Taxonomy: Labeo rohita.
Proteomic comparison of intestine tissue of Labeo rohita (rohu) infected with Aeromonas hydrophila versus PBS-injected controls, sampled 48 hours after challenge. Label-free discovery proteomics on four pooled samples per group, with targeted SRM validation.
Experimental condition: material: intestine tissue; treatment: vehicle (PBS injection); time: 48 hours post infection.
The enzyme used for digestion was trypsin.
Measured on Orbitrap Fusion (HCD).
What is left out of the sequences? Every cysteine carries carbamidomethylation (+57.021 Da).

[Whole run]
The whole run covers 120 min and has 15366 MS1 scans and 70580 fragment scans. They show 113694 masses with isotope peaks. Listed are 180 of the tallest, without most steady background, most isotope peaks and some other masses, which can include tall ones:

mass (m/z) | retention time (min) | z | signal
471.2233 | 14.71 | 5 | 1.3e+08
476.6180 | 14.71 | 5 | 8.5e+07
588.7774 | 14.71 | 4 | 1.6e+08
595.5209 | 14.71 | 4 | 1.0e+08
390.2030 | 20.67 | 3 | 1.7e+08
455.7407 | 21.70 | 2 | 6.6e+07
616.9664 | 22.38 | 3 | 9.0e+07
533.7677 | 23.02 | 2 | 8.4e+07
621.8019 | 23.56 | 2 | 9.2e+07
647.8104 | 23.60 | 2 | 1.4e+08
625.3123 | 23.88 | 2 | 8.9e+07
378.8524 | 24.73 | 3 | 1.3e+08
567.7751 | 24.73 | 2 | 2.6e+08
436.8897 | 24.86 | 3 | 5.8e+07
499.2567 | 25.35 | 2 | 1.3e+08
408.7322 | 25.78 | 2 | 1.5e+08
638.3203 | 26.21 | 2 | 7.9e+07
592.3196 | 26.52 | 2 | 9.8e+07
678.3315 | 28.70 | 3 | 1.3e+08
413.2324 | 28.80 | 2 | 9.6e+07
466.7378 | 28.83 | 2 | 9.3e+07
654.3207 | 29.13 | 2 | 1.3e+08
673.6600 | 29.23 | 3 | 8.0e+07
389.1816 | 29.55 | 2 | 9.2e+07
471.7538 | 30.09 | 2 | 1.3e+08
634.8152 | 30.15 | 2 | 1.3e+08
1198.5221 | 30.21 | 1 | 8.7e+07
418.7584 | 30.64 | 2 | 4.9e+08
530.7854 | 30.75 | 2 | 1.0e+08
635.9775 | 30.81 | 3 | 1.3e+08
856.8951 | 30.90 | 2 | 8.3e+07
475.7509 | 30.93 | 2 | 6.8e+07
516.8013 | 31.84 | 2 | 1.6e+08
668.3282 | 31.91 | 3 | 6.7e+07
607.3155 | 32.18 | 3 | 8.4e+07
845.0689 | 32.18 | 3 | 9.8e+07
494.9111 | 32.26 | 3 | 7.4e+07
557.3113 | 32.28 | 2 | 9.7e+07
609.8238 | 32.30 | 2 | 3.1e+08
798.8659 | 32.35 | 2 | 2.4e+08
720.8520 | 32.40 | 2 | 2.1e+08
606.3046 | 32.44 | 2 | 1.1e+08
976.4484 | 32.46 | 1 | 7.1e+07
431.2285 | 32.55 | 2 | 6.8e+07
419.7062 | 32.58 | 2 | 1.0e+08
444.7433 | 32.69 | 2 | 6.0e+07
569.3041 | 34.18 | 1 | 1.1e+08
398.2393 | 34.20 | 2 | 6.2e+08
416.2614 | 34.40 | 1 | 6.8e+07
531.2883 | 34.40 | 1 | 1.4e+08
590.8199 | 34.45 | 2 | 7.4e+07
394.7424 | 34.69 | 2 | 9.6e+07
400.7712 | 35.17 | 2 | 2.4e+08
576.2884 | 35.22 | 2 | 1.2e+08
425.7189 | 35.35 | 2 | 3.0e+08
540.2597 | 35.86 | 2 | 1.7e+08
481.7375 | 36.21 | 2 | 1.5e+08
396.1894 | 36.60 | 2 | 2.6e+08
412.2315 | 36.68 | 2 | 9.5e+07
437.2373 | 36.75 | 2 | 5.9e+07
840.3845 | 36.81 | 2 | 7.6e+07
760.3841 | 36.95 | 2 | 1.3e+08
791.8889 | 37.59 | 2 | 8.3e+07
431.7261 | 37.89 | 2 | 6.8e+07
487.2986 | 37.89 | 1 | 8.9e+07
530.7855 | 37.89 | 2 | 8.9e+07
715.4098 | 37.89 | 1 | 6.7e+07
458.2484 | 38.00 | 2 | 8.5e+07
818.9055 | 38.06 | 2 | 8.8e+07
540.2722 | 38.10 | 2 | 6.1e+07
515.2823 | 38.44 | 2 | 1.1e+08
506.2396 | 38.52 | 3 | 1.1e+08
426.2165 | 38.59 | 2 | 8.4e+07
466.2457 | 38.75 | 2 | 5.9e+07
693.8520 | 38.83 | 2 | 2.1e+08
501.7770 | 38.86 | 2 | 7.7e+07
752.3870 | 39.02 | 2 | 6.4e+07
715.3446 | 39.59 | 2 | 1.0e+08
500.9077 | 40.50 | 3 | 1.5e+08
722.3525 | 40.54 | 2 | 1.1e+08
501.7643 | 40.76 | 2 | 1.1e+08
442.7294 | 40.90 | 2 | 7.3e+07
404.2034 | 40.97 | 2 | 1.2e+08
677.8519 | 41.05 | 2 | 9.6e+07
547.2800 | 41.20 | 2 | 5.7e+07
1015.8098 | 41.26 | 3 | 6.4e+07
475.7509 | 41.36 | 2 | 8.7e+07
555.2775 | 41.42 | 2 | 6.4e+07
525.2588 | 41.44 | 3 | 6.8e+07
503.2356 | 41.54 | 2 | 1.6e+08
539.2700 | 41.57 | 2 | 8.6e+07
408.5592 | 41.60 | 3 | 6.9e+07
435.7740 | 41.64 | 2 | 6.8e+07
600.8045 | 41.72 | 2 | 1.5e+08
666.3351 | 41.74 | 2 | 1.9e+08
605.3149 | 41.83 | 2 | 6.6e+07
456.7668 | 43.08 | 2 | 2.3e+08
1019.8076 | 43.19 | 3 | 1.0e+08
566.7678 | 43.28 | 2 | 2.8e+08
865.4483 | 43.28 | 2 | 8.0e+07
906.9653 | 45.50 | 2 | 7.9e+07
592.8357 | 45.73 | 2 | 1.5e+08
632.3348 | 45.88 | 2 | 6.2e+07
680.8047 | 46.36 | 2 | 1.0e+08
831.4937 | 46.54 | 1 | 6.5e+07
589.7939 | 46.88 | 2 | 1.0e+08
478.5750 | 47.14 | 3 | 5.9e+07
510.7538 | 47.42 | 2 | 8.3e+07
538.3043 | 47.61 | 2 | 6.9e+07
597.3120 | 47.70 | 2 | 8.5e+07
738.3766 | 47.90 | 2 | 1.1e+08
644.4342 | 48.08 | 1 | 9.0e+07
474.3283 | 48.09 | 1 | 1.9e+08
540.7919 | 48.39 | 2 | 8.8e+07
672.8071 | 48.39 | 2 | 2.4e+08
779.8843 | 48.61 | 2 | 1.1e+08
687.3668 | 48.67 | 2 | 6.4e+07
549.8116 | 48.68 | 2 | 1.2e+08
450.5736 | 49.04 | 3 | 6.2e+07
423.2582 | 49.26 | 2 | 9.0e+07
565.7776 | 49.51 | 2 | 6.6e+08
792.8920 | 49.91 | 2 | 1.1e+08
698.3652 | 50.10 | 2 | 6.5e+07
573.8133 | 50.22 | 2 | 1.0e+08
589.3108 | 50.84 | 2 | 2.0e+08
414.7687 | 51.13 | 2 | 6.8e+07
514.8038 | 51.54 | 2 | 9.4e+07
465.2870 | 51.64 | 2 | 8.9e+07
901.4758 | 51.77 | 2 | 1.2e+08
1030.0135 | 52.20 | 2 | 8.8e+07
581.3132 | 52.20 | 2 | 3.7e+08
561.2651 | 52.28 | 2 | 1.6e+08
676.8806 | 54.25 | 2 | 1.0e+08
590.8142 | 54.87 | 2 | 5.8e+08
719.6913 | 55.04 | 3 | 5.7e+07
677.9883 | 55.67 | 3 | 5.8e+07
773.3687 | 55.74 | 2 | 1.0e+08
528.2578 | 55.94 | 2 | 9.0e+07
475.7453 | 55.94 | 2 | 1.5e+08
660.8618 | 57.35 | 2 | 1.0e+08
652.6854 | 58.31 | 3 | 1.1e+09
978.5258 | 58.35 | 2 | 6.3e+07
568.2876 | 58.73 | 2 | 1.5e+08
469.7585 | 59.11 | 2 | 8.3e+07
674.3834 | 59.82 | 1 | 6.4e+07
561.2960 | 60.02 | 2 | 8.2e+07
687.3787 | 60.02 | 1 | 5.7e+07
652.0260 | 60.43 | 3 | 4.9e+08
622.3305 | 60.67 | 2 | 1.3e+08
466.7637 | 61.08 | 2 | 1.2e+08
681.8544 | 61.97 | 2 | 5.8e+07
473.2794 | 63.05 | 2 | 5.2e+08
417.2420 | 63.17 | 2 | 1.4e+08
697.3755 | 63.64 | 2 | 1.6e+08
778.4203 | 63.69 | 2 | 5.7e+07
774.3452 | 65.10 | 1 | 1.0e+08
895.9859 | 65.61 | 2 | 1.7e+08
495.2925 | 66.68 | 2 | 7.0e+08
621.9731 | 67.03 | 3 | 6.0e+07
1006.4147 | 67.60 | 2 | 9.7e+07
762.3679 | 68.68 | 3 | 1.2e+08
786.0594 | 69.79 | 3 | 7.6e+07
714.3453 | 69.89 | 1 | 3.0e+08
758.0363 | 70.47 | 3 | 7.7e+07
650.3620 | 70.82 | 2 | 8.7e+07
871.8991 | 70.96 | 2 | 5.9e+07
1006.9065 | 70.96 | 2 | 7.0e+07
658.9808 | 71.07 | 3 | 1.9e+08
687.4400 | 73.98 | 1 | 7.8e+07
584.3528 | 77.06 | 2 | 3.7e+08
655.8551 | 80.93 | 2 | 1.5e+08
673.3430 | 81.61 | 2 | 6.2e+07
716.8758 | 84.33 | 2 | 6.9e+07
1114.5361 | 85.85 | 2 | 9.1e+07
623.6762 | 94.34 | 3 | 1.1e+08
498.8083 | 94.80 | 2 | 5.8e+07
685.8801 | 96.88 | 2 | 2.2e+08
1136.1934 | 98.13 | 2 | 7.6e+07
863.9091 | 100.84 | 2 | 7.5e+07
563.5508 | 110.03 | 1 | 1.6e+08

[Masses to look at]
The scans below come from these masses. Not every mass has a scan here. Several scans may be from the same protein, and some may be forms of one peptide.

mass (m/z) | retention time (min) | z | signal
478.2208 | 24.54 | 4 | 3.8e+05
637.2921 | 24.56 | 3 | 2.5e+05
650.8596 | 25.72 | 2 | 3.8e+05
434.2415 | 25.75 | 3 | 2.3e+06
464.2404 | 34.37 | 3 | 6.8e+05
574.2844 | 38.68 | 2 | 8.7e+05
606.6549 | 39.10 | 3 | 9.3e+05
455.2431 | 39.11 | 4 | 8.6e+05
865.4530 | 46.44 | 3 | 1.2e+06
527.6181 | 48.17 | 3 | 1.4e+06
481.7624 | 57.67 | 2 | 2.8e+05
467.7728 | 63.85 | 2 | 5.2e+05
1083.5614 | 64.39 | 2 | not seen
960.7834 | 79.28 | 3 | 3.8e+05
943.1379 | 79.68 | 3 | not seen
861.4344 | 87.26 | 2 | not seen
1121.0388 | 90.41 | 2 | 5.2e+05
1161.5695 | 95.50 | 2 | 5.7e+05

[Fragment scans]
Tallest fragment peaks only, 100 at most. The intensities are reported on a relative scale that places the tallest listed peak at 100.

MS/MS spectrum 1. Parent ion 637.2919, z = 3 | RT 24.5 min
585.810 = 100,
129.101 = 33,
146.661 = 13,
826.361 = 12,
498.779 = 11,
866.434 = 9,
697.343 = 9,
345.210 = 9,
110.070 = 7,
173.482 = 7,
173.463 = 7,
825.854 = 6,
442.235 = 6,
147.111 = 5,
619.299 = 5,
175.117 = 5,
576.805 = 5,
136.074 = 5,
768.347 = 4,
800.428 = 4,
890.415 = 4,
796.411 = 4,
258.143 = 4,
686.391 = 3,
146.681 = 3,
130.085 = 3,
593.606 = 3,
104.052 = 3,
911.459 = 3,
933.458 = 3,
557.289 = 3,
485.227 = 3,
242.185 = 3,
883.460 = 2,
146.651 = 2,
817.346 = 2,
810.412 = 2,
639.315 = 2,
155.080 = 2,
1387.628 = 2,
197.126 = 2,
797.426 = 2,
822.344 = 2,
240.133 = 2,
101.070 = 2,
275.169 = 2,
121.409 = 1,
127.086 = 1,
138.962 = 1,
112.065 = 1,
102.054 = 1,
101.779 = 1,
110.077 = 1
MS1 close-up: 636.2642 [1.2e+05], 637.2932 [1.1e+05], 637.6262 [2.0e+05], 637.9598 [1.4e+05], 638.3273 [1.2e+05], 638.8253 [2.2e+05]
Assignment: MKDEENTEHVGTTYQK
Certainty: 0.90
From: Drebrin (H4Q32_019127, A0ABQ8LKA8)
Annotated peaks: y1 = 147.11, y2 = 275.17, y6 = 697.34, y7 = 796.41, y13++ = 768.35, y14++ = 825.85, y15+++ = 593.61, y1-H2O = 129.10, y1-NH3 = 130.09, y2-NH3 = 258.14, y14-NH3++ = 817.35, immonium Q = 101.07, immonium E = 102.05, immonium M = 104.05, immonium H = 110.07, immonium Y = 136.07

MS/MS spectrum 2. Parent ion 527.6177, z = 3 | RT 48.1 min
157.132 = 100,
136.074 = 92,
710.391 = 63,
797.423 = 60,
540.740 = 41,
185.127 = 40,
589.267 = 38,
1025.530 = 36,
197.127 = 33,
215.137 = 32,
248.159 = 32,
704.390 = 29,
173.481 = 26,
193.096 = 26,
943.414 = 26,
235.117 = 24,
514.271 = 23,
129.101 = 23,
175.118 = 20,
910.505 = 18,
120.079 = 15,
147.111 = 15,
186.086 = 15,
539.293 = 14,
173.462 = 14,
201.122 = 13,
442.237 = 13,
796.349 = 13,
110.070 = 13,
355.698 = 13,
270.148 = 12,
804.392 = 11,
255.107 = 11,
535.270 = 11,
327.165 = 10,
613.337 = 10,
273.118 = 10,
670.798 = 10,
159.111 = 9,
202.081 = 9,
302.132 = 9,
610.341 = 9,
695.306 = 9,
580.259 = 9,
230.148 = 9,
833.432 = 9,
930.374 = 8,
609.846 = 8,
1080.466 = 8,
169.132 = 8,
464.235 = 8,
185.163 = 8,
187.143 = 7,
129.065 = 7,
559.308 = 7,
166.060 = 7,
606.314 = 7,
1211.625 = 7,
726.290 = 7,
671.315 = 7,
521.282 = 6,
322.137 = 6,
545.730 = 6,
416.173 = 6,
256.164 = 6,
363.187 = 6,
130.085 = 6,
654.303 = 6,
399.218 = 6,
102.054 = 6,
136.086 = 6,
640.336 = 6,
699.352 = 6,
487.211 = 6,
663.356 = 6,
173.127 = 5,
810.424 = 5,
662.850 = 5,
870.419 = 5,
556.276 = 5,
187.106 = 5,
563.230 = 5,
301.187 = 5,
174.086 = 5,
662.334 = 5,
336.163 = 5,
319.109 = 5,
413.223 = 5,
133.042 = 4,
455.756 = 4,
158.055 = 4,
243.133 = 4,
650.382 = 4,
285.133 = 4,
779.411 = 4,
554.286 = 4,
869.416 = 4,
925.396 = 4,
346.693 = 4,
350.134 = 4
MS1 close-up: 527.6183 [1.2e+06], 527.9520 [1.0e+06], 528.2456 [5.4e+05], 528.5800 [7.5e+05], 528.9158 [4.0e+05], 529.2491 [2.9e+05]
Assignment: AIANSVDISPVTTHR
Certainty: 0.99
From: Drebrin (H4Q32_019127, A0ABQ8LKA8)
Annotated peaks: y1 = 175.12, y3 = 413.22, y4 = 514.27, y5 = 613.34, y6 = 710.39, y6++ = 355.70, y7 = 797.42, y7++ = 399.22, y8 = 910.51, y8++ = 455.76, y9 = 1025.53, y11 = 1211.63, y11++ = 606.31, b2 = 185.13, b3 = 256.16, y6-H2O++ = 346.69, y7-H2O = 779.41, y10-NH3++ = 554.29, b7-NH3 = 654.30, a2 = 157.13, internal-ANS-H2O = 255.11, internal-ANS = 273.12, internal-SVD = 302.13, internal-NSVD = 416.17, immonium H = 110.07
Another precursor seems to contribute: EIYPHFTCATDTK (3+), giving y1 = 147.11, b2 = 243.13, y2 = 248.16, y3 = 363.19, y4 = 464.24, y5 = 535.27, y7 = 796.35, y8 = 943.41, y9 = 1080.47

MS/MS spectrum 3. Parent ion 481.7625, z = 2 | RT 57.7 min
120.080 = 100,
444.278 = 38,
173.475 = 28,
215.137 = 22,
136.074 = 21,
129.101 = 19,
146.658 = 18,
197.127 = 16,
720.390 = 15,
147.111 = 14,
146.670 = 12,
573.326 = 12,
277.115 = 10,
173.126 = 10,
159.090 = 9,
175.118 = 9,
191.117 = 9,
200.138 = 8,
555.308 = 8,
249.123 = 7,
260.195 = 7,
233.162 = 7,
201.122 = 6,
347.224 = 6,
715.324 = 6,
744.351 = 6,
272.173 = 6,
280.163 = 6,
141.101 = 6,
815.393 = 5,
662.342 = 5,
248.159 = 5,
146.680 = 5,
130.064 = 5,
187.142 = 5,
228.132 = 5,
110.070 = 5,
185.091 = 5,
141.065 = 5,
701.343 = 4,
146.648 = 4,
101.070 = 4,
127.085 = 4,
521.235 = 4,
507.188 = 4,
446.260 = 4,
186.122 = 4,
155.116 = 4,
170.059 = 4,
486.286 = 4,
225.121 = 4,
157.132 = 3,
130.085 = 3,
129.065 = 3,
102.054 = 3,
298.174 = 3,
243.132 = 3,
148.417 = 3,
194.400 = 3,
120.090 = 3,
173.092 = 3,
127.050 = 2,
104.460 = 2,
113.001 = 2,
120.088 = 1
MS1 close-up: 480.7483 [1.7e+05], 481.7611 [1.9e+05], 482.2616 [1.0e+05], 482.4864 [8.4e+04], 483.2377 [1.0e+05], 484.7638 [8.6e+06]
Assignment: ELFEPSIK
Certainty: 0.99
From: Glutathione hydrolase (ROHU_034711, A0A498LCU3)
Annotated peaks: y1 = 147.11, y2 = 260.20, y3 = 347.22, y4 = 444.28, y5 = 573.33, y6 = 720.39, b2 = 243.13, y1-H2O = 129.10, y1-NH3 = 130.09, y5-H2O = 555.31, b2-H2O = 225.12, a1 = 102.05, a2 = 215.14, internal-SI-CO = 173.13, internal-PS = 185.09, internal-SI = 201.12, internal-FE-CO = 249.12, internal-FE = 277.12, internal-PSI-H2O = 280.16, internal-PSI = 298.17, immonium F = 120.08

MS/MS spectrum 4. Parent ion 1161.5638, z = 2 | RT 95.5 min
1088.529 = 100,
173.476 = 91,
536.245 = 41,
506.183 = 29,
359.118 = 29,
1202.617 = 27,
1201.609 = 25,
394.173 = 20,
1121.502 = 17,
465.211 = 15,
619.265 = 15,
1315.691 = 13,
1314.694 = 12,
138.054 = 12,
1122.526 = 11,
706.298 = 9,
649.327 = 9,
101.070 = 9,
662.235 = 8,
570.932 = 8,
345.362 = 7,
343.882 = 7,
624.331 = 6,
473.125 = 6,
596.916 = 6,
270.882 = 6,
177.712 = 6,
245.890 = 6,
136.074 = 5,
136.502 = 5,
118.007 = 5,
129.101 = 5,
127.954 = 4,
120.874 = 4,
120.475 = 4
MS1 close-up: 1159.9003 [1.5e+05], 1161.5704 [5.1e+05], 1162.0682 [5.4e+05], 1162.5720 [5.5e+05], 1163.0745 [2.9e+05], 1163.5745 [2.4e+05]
Assignment: DDQFLSSSQLLPDNLIAACSK
Certainty: 0.99
From: S-formylglutathione hydrolase (H4Q32_008259, A0ABQ8MCN9)
Annotated peaks: y3 = 394.17, y4 = 465.21, y5 = 536.25, y6 = 649.33, y10 = 1088.53, y11 = 1201.61, y12 = 1314.69, b3 = 359.12, b4 = 506.18, b5 = 619.27, b6 = 706.30, b10 = 1121.50, y1-H2O = 129.10, internal-PDNLIA = 624.33, immonium Q = 101.07, y11 isotope = 1202.62, y12 isotope = 1315.69

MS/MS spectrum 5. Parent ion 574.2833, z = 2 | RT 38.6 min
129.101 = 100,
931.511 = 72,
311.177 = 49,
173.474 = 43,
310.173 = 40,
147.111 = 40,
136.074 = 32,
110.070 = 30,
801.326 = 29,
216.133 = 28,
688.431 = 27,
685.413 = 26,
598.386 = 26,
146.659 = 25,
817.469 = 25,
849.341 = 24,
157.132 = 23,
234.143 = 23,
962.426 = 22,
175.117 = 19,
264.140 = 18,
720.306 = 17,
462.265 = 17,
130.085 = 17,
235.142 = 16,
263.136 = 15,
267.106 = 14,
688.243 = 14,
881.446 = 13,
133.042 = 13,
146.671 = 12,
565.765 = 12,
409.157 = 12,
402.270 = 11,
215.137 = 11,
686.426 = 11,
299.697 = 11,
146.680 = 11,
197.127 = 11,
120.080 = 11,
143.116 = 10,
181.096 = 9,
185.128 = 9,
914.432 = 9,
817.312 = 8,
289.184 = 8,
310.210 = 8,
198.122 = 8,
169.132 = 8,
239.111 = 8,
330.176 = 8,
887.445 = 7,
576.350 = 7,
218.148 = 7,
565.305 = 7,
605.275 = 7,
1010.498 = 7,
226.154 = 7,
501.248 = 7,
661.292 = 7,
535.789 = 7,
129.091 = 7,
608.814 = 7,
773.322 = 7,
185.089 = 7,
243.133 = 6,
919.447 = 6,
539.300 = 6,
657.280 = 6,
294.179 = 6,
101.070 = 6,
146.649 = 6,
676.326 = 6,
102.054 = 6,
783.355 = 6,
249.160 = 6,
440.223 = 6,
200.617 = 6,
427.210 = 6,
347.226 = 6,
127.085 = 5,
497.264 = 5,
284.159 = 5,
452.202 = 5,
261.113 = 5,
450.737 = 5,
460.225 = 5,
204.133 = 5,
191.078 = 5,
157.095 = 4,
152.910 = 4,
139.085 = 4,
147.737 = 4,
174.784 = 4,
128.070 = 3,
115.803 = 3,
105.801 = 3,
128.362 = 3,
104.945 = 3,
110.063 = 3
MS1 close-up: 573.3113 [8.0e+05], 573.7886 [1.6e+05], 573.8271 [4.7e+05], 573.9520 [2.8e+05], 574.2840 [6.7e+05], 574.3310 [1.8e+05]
Assignment: HECGGFLISK
Certainty: 0.99
From: trypsin (ROHU_030247, A0A498M1A6)
Annotated peaks: y1 = 147.11, y2 = 234.14, y3 = 347.23, y8 = 881.45, b2 = 267.11, b6 = 688.24, b7 = 801.33, y1-H2O = 129.10, y1-NH3 = 130.09, y2-H2O = 216.13, a2 = 239.11, parent-NH3++ = 565.77, immonium E = 102.05, immonium H = 110.07, immonium F = 120.08, immonium C(cam) = 133.04
Another precursor seems to contribute: SKNEILSSIR (2+), giving y1 = 175.12, b3 = 330.18, y4 = 462.27, y6 = 688.43, y7 = 817.47, y8 = 931.51

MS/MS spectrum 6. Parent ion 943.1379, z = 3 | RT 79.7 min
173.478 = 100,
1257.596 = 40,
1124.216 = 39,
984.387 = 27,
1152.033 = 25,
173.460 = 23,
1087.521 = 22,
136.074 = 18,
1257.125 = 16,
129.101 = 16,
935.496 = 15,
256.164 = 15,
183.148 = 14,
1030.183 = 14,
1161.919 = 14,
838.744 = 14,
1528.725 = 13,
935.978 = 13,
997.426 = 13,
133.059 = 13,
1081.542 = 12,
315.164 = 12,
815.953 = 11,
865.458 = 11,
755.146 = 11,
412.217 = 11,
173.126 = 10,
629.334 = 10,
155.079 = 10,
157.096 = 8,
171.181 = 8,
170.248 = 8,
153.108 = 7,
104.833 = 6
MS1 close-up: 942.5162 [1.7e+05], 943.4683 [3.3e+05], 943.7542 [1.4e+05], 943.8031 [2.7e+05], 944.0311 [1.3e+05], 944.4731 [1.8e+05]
Assignment: LSNPLESDTVETAGWGSLNNLGGRPDK
Certainty: 0.60
From: trypsin (ROHU_030247, A0A498M1A6), if the peptide is right
Annotated peaks: y6 = 629.33, y21++ = 1087.52, y22++ = 1152.03, b3 = 315.16, b4 = 412.22, y1-H2O = 129.10, a2 = 173.13

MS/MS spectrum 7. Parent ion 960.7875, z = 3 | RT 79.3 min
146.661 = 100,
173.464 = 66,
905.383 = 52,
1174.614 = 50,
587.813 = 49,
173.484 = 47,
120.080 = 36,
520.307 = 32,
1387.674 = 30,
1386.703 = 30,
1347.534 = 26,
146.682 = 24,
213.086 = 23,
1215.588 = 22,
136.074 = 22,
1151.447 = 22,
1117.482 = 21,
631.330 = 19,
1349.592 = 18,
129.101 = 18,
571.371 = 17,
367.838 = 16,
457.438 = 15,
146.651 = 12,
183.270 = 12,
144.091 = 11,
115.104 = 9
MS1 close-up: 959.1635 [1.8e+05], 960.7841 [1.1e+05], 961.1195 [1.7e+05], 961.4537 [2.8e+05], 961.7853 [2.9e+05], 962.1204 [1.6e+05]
Assignment: YCRPEAQPDTEFPDPGCVIQPYLK
Certainty: 0.60
From: Signal transducer and activator of transcription (ROHU_029282, A0A498LWF7), if the peptide is right
Annotated peaks: y4 = 520.31, y10 = 1174.61, y10++ = 587.81, y12 = 1386.70, b7 = 905.38, b11 = 1347.53, y1-H2O = 129.10, y5-NH3 = 631.33, immonium F = 120.08, immonium Y = 136.07

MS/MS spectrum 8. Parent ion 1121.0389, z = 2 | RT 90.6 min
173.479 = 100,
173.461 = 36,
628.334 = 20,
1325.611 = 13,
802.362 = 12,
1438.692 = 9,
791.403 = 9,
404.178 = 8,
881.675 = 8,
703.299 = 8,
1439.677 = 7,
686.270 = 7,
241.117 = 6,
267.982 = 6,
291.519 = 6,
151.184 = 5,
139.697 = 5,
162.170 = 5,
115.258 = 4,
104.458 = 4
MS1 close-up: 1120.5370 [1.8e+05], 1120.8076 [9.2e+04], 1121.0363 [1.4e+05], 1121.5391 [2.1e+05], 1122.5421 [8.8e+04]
Assignment: not identified

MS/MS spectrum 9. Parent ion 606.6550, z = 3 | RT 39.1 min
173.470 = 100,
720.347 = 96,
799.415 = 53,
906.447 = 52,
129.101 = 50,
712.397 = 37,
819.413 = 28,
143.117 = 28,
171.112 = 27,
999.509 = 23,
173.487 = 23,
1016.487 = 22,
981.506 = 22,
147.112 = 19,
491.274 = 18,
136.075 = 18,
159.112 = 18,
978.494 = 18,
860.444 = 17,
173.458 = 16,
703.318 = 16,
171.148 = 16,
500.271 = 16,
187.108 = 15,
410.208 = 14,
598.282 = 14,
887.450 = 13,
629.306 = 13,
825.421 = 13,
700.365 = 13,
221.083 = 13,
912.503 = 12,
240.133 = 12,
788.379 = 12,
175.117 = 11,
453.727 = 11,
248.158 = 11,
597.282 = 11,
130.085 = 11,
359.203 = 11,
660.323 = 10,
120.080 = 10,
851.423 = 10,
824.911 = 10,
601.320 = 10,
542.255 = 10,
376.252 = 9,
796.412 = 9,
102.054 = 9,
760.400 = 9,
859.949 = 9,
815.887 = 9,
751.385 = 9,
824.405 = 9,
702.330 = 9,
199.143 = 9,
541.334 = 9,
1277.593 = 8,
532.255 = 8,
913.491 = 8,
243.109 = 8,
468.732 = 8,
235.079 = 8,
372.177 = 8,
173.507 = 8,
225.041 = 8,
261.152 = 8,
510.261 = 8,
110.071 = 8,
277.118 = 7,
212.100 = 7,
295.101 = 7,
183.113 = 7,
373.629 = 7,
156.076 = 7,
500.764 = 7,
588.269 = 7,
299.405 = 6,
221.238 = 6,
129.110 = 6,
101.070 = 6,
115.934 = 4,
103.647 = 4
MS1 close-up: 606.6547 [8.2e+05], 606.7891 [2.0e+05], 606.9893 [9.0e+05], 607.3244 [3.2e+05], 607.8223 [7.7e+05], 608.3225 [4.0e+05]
Assignment: VAEKLEELSVNDDKTK
Certainty: 0.99
From: Atos homolog protein B (H4Q32_003207, A0ABQ8MPY5)
Annotated peaks: y1 = 147.11, y2 = 248.16, y3 = 376.25, y4 = 491.27, y6 = 720.35, y7 = 819.41, y7++ = 410.21, y8 = 906.45, y8++ = 453.73, y9++ = 510.26, y11 = 1277.59, y14++ = 824.41, y15++ = 859.95, b2 = 171.11, b5 = 541.33, b7 = 799.42, b8 = 912.50, b9++ = 500.27, y1-H2O = 129.10, y1-NH3 = 130.09, y6-H2O = 702.33, y6-NH3 = 703.32, y13-NH3++ = 751.39, y15-NH3++ = 851.42, b9-H2O = 981.51, a2 = 143.12, internal-LEE = 372.18, immonium E = 102.05, y14++ isotope = 824.91, y15++ isotope = 860.44

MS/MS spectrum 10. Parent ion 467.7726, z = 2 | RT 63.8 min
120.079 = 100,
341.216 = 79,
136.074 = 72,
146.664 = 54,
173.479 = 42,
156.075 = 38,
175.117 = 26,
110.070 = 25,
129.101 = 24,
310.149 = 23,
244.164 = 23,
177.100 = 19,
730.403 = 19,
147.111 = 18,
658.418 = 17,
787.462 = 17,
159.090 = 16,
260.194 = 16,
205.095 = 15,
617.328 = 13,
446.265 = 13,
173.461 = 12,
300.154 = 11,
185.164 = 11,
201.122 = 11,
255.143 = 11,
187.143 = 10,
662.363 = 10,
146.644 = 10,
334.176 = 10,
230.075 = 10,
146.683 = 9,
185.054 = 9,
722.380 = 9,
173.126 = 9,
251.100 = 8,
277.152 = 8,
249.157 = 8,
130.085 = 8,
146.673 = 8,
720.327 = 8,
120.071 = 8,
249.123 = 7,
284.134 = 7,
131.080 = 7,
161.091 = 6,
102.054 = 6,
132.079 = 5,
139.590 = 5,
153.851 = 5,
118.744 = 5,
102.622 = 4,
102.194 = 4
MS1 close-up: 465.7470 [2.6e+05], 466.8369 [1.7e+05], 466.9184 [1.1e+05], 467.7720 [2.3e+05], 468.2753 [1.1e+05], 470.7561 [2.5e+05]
Assignment: FGIYLPPK
Certainty: 0.80
From: S-formylglutathione hydrolase (H4Q32_008259, A0ABQ8MCN9), if the peptide is right
Annotated peaks: y1 = 147.11, y2 = 244.16, y3 = 341.22, y7 = 787.46, b2 = 205.10, y1-H2O = 129.10, y1-NH3 = 130.09, a2 = 177.10, immonium F = 120.08, immonium Y = 136.07

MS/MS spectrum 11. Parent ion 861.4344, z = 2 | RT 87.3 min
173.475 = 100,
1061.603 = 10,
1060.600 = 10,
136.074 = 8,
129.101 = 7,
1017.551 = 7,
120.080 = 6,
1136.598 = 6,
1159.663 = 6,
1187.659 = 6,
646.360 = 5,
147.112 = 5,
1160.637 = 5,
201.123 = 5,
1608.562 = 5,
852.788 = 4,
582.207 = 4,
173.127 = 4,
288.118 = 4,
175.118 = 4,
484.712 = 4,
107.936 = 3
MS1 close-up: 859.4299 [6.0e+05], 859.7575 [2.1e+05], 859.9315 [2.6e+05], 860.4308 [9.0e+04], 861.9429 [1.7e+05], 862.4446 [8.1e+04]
Assignment: no reliable match

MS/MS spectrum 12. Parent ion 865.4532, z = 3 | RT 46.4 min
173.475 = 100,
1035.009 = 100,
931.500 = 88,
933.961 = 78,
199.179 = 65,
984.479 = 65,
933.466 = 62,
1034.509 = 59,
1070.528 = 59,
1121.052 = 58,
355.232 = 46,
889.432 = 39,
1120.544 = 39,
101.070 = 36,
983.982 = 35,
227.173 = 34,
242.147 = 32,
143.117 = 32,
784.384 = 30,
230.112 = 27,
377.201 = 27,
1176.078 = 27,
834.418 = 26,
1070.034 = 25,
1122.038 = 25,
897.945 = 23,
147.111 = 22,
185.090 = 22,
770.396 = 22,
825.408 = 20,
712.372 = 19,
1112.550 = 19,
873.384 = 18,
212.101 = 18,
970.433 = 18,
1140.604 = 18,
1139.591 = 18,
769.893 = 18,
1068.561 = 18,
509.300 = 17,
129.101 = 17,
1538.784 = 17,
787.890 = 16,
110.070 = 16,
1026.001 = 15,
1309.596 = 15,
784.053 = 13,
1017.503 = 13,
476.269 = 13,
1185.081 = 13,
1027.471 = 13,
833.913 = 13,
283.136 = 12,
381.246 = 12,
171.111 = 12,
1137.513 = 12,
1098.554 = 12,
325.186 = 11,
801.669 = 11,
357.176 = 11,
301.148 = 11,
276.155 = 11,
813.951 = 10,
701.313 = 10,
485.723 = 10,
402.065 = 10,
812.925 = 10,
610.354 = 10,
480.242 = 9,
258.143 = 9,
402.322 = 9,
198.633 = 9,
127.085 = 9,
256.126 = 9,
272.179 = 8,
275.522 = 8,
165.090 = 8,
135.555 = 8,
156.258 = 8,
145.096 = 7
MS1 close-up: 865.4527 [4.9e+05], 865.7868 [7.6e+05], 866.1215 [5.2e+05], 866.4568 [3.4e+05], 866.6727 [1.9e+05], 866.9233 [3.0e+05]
Assignment: LLQTATTAQQDGQVAHPTGTVVTEK
Certainty: 0.99
From: Signal transducer and activator of transcription (ROHU_029282, A0A498LWF7)
Annotated peaks: y1 = 147.11, y2 = 276.16, y3 = 377.20, y4 = 476.27, y9 = 931.50, y10 = 1068.56, y11 = 1139.59, y14++ = 712.37, y15 = 1538.78, y15++ = 769.89, y16++ = 833.91, y17++ = 897.95, y18++ = 933.47, y19++ = 983.98, y20++ = 1034.51, y21++ = 1070.03, y22++ = 1120.54, b2 = 227.17, b3 = 355.23, y1-H2O = 129.10, y2-H2O = 258.14, y16-NH3++ = 825.41, y17-NH3++ = 889.43, y20-NH3++ = 1026.00, y23-NH3++ = 1176.08, b5-H2O = 509.30, b6-H2O = 610.35, a2 = 199.18, internal-VA-CO = 143.12, internal-VA = 171.11, internal-QT-H2O = 212.10, internal-QT = 230.11, internal-LQ = 242.15, internal-PTG = 256.13, internal-QTA-H2O = 283.14, internal-QTA = 301.15, internal-PTGT = 357.18, immonium Q = 101.07, immonium H = 110.07, y15++ isotope = 770.40, y18++ isotope = 933.96, y19++ isotope = 984.48, y20++ isotope = 1035.01, y21++ isotope = 1070.53, y22++ isotope = 1121.05, y11 isotope = 1140.60

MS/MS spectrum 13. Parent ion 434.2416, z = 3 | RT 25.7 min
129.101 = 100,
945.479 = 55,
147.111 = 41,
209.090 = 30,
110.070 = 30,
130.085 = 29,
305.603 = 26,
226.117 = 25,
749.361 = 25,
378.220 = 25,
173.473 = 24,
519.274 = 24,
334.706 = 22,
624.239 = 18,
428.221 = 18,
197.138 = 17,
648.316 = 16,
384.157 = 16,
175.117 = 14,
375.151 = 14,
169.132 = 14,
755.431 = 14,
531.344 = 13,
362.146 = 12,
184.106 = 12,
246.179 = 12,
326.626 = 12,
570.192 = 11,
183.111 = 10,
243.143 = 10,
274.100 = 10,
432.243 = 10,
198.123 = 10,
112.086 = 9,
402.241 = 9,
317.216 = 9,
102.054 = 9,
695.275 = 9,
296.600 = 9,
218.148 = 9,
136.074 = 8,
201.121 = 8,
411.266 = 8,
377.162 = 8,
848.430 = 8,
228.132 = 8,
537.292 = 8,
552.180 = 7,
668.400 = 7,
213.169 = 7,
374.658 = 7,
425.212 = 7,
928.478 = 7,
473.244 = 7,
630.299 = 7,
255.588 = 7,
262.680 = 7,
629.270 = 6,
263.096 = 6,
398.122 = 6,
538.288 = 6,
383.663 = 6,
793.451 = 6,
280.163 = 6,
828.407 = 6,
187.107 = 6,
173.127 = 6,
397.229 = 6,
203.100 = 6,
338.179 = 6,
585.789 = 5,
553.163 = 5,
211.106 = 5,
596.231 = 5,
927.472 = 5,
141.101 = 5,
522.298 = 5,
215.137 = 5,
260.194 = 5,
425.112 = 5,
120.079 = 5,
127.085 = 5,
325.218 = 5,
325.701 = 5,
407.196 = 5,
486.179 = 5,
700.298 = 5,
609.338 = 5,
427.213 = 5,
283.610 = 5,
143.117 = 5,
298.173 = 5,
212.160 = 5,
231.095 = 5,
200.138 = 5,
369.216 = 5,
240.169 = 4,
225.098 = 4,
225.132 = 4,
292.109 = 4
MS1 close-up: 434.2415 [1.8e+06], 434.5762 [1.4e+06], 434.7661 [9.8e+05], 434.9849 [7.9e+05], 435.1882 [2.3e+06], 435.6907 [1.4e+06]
Assignment: LNKPVTESDAVK
Certainty: 0.99
From: trypsin (ROHU_030247, A0A498M1A6)
Annotated peaks: y1 = 147.11, y2 = 246.18, y3 = 317.22, y4 = 432.24, y5 = 519.27, y6 = 648.32, y7 = 749.36, y8 = 848.43, y9 = 945.48, y9++ = 473.24, y10++ = 537.29, b2 = 228.13, y1-H2O = 129.10, y1-NH3 = 130.09, y6-H2O = 630.30, y9-H2O = 927.47, b2-NH3 = 211.11, a2 = 200.14, internal-SDA = 274.10, internal-PVT-H2O = 280.16, internal-PVT = 298.17, internal-KPV = 325.22, internal-PVTE = 427.21, internal-PVTESD = 629.27, immonium E = 102.05

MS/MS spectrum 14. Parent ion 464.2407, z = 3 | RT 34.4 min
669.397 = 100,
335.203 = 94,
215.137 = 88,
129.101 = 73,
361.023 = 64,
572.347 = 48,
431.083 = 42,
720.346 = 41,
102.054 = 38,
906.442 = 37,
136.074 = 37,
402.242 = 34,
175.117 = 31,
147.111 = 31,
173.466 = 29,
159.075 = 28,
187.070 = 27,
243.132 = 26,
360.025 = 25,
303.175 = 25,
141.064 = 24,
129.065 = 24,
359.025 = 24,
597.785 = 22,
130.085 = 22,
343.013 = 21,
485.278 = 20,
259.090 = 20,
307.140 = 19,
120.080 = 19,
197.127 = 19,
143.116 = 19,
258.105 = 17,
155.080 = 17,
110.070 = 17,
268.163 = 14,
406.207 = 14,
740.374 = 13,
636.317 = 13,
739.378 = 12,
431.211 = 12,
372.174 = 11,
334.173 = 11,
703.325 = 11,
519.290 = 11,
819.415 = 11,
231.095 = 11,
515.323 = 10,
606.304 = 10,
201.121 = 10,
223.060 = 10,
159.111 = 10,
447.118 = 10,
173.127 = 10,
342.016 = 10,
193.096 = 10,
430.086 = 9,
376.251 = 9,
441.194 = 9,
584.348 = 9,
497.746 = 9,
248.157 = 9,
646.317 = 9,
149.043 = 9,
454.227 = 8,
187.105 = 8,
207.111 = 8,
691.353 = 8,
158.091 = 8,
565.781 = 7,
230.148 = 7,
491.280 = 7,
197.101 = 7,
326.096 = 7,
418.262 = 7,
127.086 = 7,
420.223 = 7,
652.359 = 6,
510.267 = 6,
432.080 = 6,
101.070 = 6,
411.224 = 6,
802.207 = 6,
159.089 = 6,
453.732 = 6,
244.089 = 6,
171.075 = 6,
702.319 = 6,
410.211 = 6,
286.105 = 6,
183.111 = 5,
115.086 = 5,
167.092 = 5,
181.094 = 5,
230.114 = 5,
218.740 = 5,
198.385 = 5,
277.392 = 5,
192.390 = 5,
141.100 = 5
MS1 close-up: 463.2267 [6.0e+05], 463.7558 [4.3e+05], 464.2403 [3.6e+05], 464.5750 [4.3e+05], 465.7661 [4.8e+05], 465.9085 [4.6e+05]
Compared with scan 9, the neutral mass is about 427.24 Da lighter. Shared peaks include scan 9's y3, y4, y6, y7, y7++, y8, y8++ and y9++. Shifted by that mass: that scan's b7 to 372.17 (b3 here).
Assignment: LEELSVNDDKTK
Certainty: 0.99
From: Atos homolog protein B (H4Q32_003207, A0ABQ8MPY5)
Annotated peaks: y1 = 147.11, y2 = 248.16, y3 = 376.25, y4 = 491.28, y5 = 606.30, y6 = 720.35, y7 = 819.42, y7++ = 410.21, y8 = 906.44, y8++ = 453.73, y9++ = 510.27, b2 = 243.13, b3 = 372.17, y1-H2O = 129.10, y1-NH3 = 130.09, y2-H2O = 230.15, y6-NH3 = 703.33, y10-H2O++ = 565.78, a2 = 215.14, immonium E = 102.05
Another precursor seems to contribute: AGEPGLVGAR (2+), giving b2 = 129.07, y1 = 175.12, b3 = 258.11, y3 = 303.18, y4 = 402.24, y5 = 515.32, y6 = 572.35, y7 = 669.40

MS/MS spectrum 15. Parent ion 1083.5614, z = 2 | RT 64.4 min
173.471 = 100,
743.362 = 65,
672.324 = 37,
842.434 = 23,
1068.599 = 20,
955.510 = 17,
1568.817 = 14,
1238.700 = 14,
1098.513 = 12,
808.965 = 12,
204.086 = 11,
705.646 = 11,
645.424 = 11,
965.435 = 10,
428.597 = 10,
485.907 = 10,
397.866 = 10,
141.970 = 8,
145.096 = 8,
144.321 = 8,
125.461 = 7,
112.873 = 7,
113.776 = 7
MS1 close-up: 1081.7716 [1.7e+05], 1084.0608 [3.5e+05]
Assignment: AGAQQAASENGIIIVAPDTSPR
Certainty: 0.90
From: S-formylglutathione hydrolase (H4Q32_008259, A0ABQ8MCN9)
Annotated peaks: y6 = 672.32, y7 = 743.36, y8 = 842.43, y9 = 955.51, y10 = 1068.60, y12 = 1238.70, y15 = 1568.82, b12 = 1098.51

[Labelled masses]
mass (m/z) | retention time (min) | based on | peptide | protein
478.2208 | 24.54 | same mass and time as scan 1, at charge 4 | MKDEENTEHVGTTYQK | Drebrin (A0ABQ8LKA8)
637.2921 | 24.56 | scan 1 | MKDEENTEHVGTTYQK | Drebrin (A0ABQ8LKA8)
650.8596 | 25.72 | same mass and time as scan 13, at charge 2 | LNKPVTESDAVK | trypsin (A0A498M1A6)
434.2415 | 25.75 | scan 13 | LNKPVTESDAVK | trypsin (A0A498M1A6)
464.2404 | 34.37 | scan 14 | LEELSVNDDKTK | Atos homolog protein B (A0ABQ8MPY5)
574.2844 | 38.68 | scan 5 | HECGGFLISK | trypsin (A0A498M1A6)
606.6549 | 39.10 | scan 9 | VAEKLEELSVNDDKTK | Atos homolog protein B (A0ABQ8MPY5)
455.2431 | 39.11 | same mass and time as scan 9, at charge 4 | VAEKLEELSVNDDKTK | Atos homolog protein B (A0ABQ8MPY5)
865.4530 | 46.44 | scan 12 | LLQTATTAQQDGQVAHPTGTVVTEK | Signal transducer and activator of transcription (A0A498LWF7)
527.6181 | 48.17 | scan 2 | AIANSVDISPVTTHR | Drebrin (A0ABQ8LKA8)
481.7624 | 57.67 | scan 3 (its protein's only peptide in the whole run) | ELFEPSIK | Glutathione hydrolase (A0A498LCU3) (rests on one peptide)
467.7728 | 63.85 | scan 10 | FGIYLPPK (uncertain) | S-formylglutathione hydrolase (A0ABQ8MCN9), if the peptide is right
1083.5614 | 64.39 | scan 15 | AGAQQAASENGIIIVAPDTSPR | S-formylglutathione hydrolase (A0ABQ8MCN9)
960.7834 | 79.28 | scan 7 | YCRPEAQPDTEFPDPGCVIQPYLK (uncertain) | Signal transducer and activator of transcription (A0A498LWF7), if the peptide is right
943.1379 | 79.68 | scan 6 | LSNPLESDTVETAGWGSLNNLGGRPDK (uncertain) | trypsin (A0A498M1A6), if the peptide is right
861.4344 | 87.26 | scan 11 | unknown | -
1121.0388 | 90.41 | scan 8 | unknown | -
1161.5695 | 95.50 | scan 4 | DDQFLSSSQLLPDNLIAACSK | S-formylglutathione hydrolase (A0ABQ8MCN9)

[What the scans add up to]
- Scans 1 and 2: 2 peptides of Drebrin (H4Q32_019127, A0ABQ8LKA8). These scans cover residues 179-194 and 320-334 of its 609 residues.
- Scans 4 and 15: 2 peptides of S-formylglutathione hydrolase (H4Q32_008259, A0ABQ8MCN9). These scans cover residues 111-132 and 242-262 of its 299 residues. Scan 10 may belong here too.
- Scans 5 and 13: 2 peptides of trypsin (ROHU_030247, A0A498M1A6). These scans cover residues 44-53 and 115-126 of its 1375 residues. Scan 6 may belong here too.
- Scans 9 and 14: 2 peptides of Atos homolog protein B (H4Q32_003207, A0ABQ8MPY5). These scans cover residues 680-695 of its 720 residues.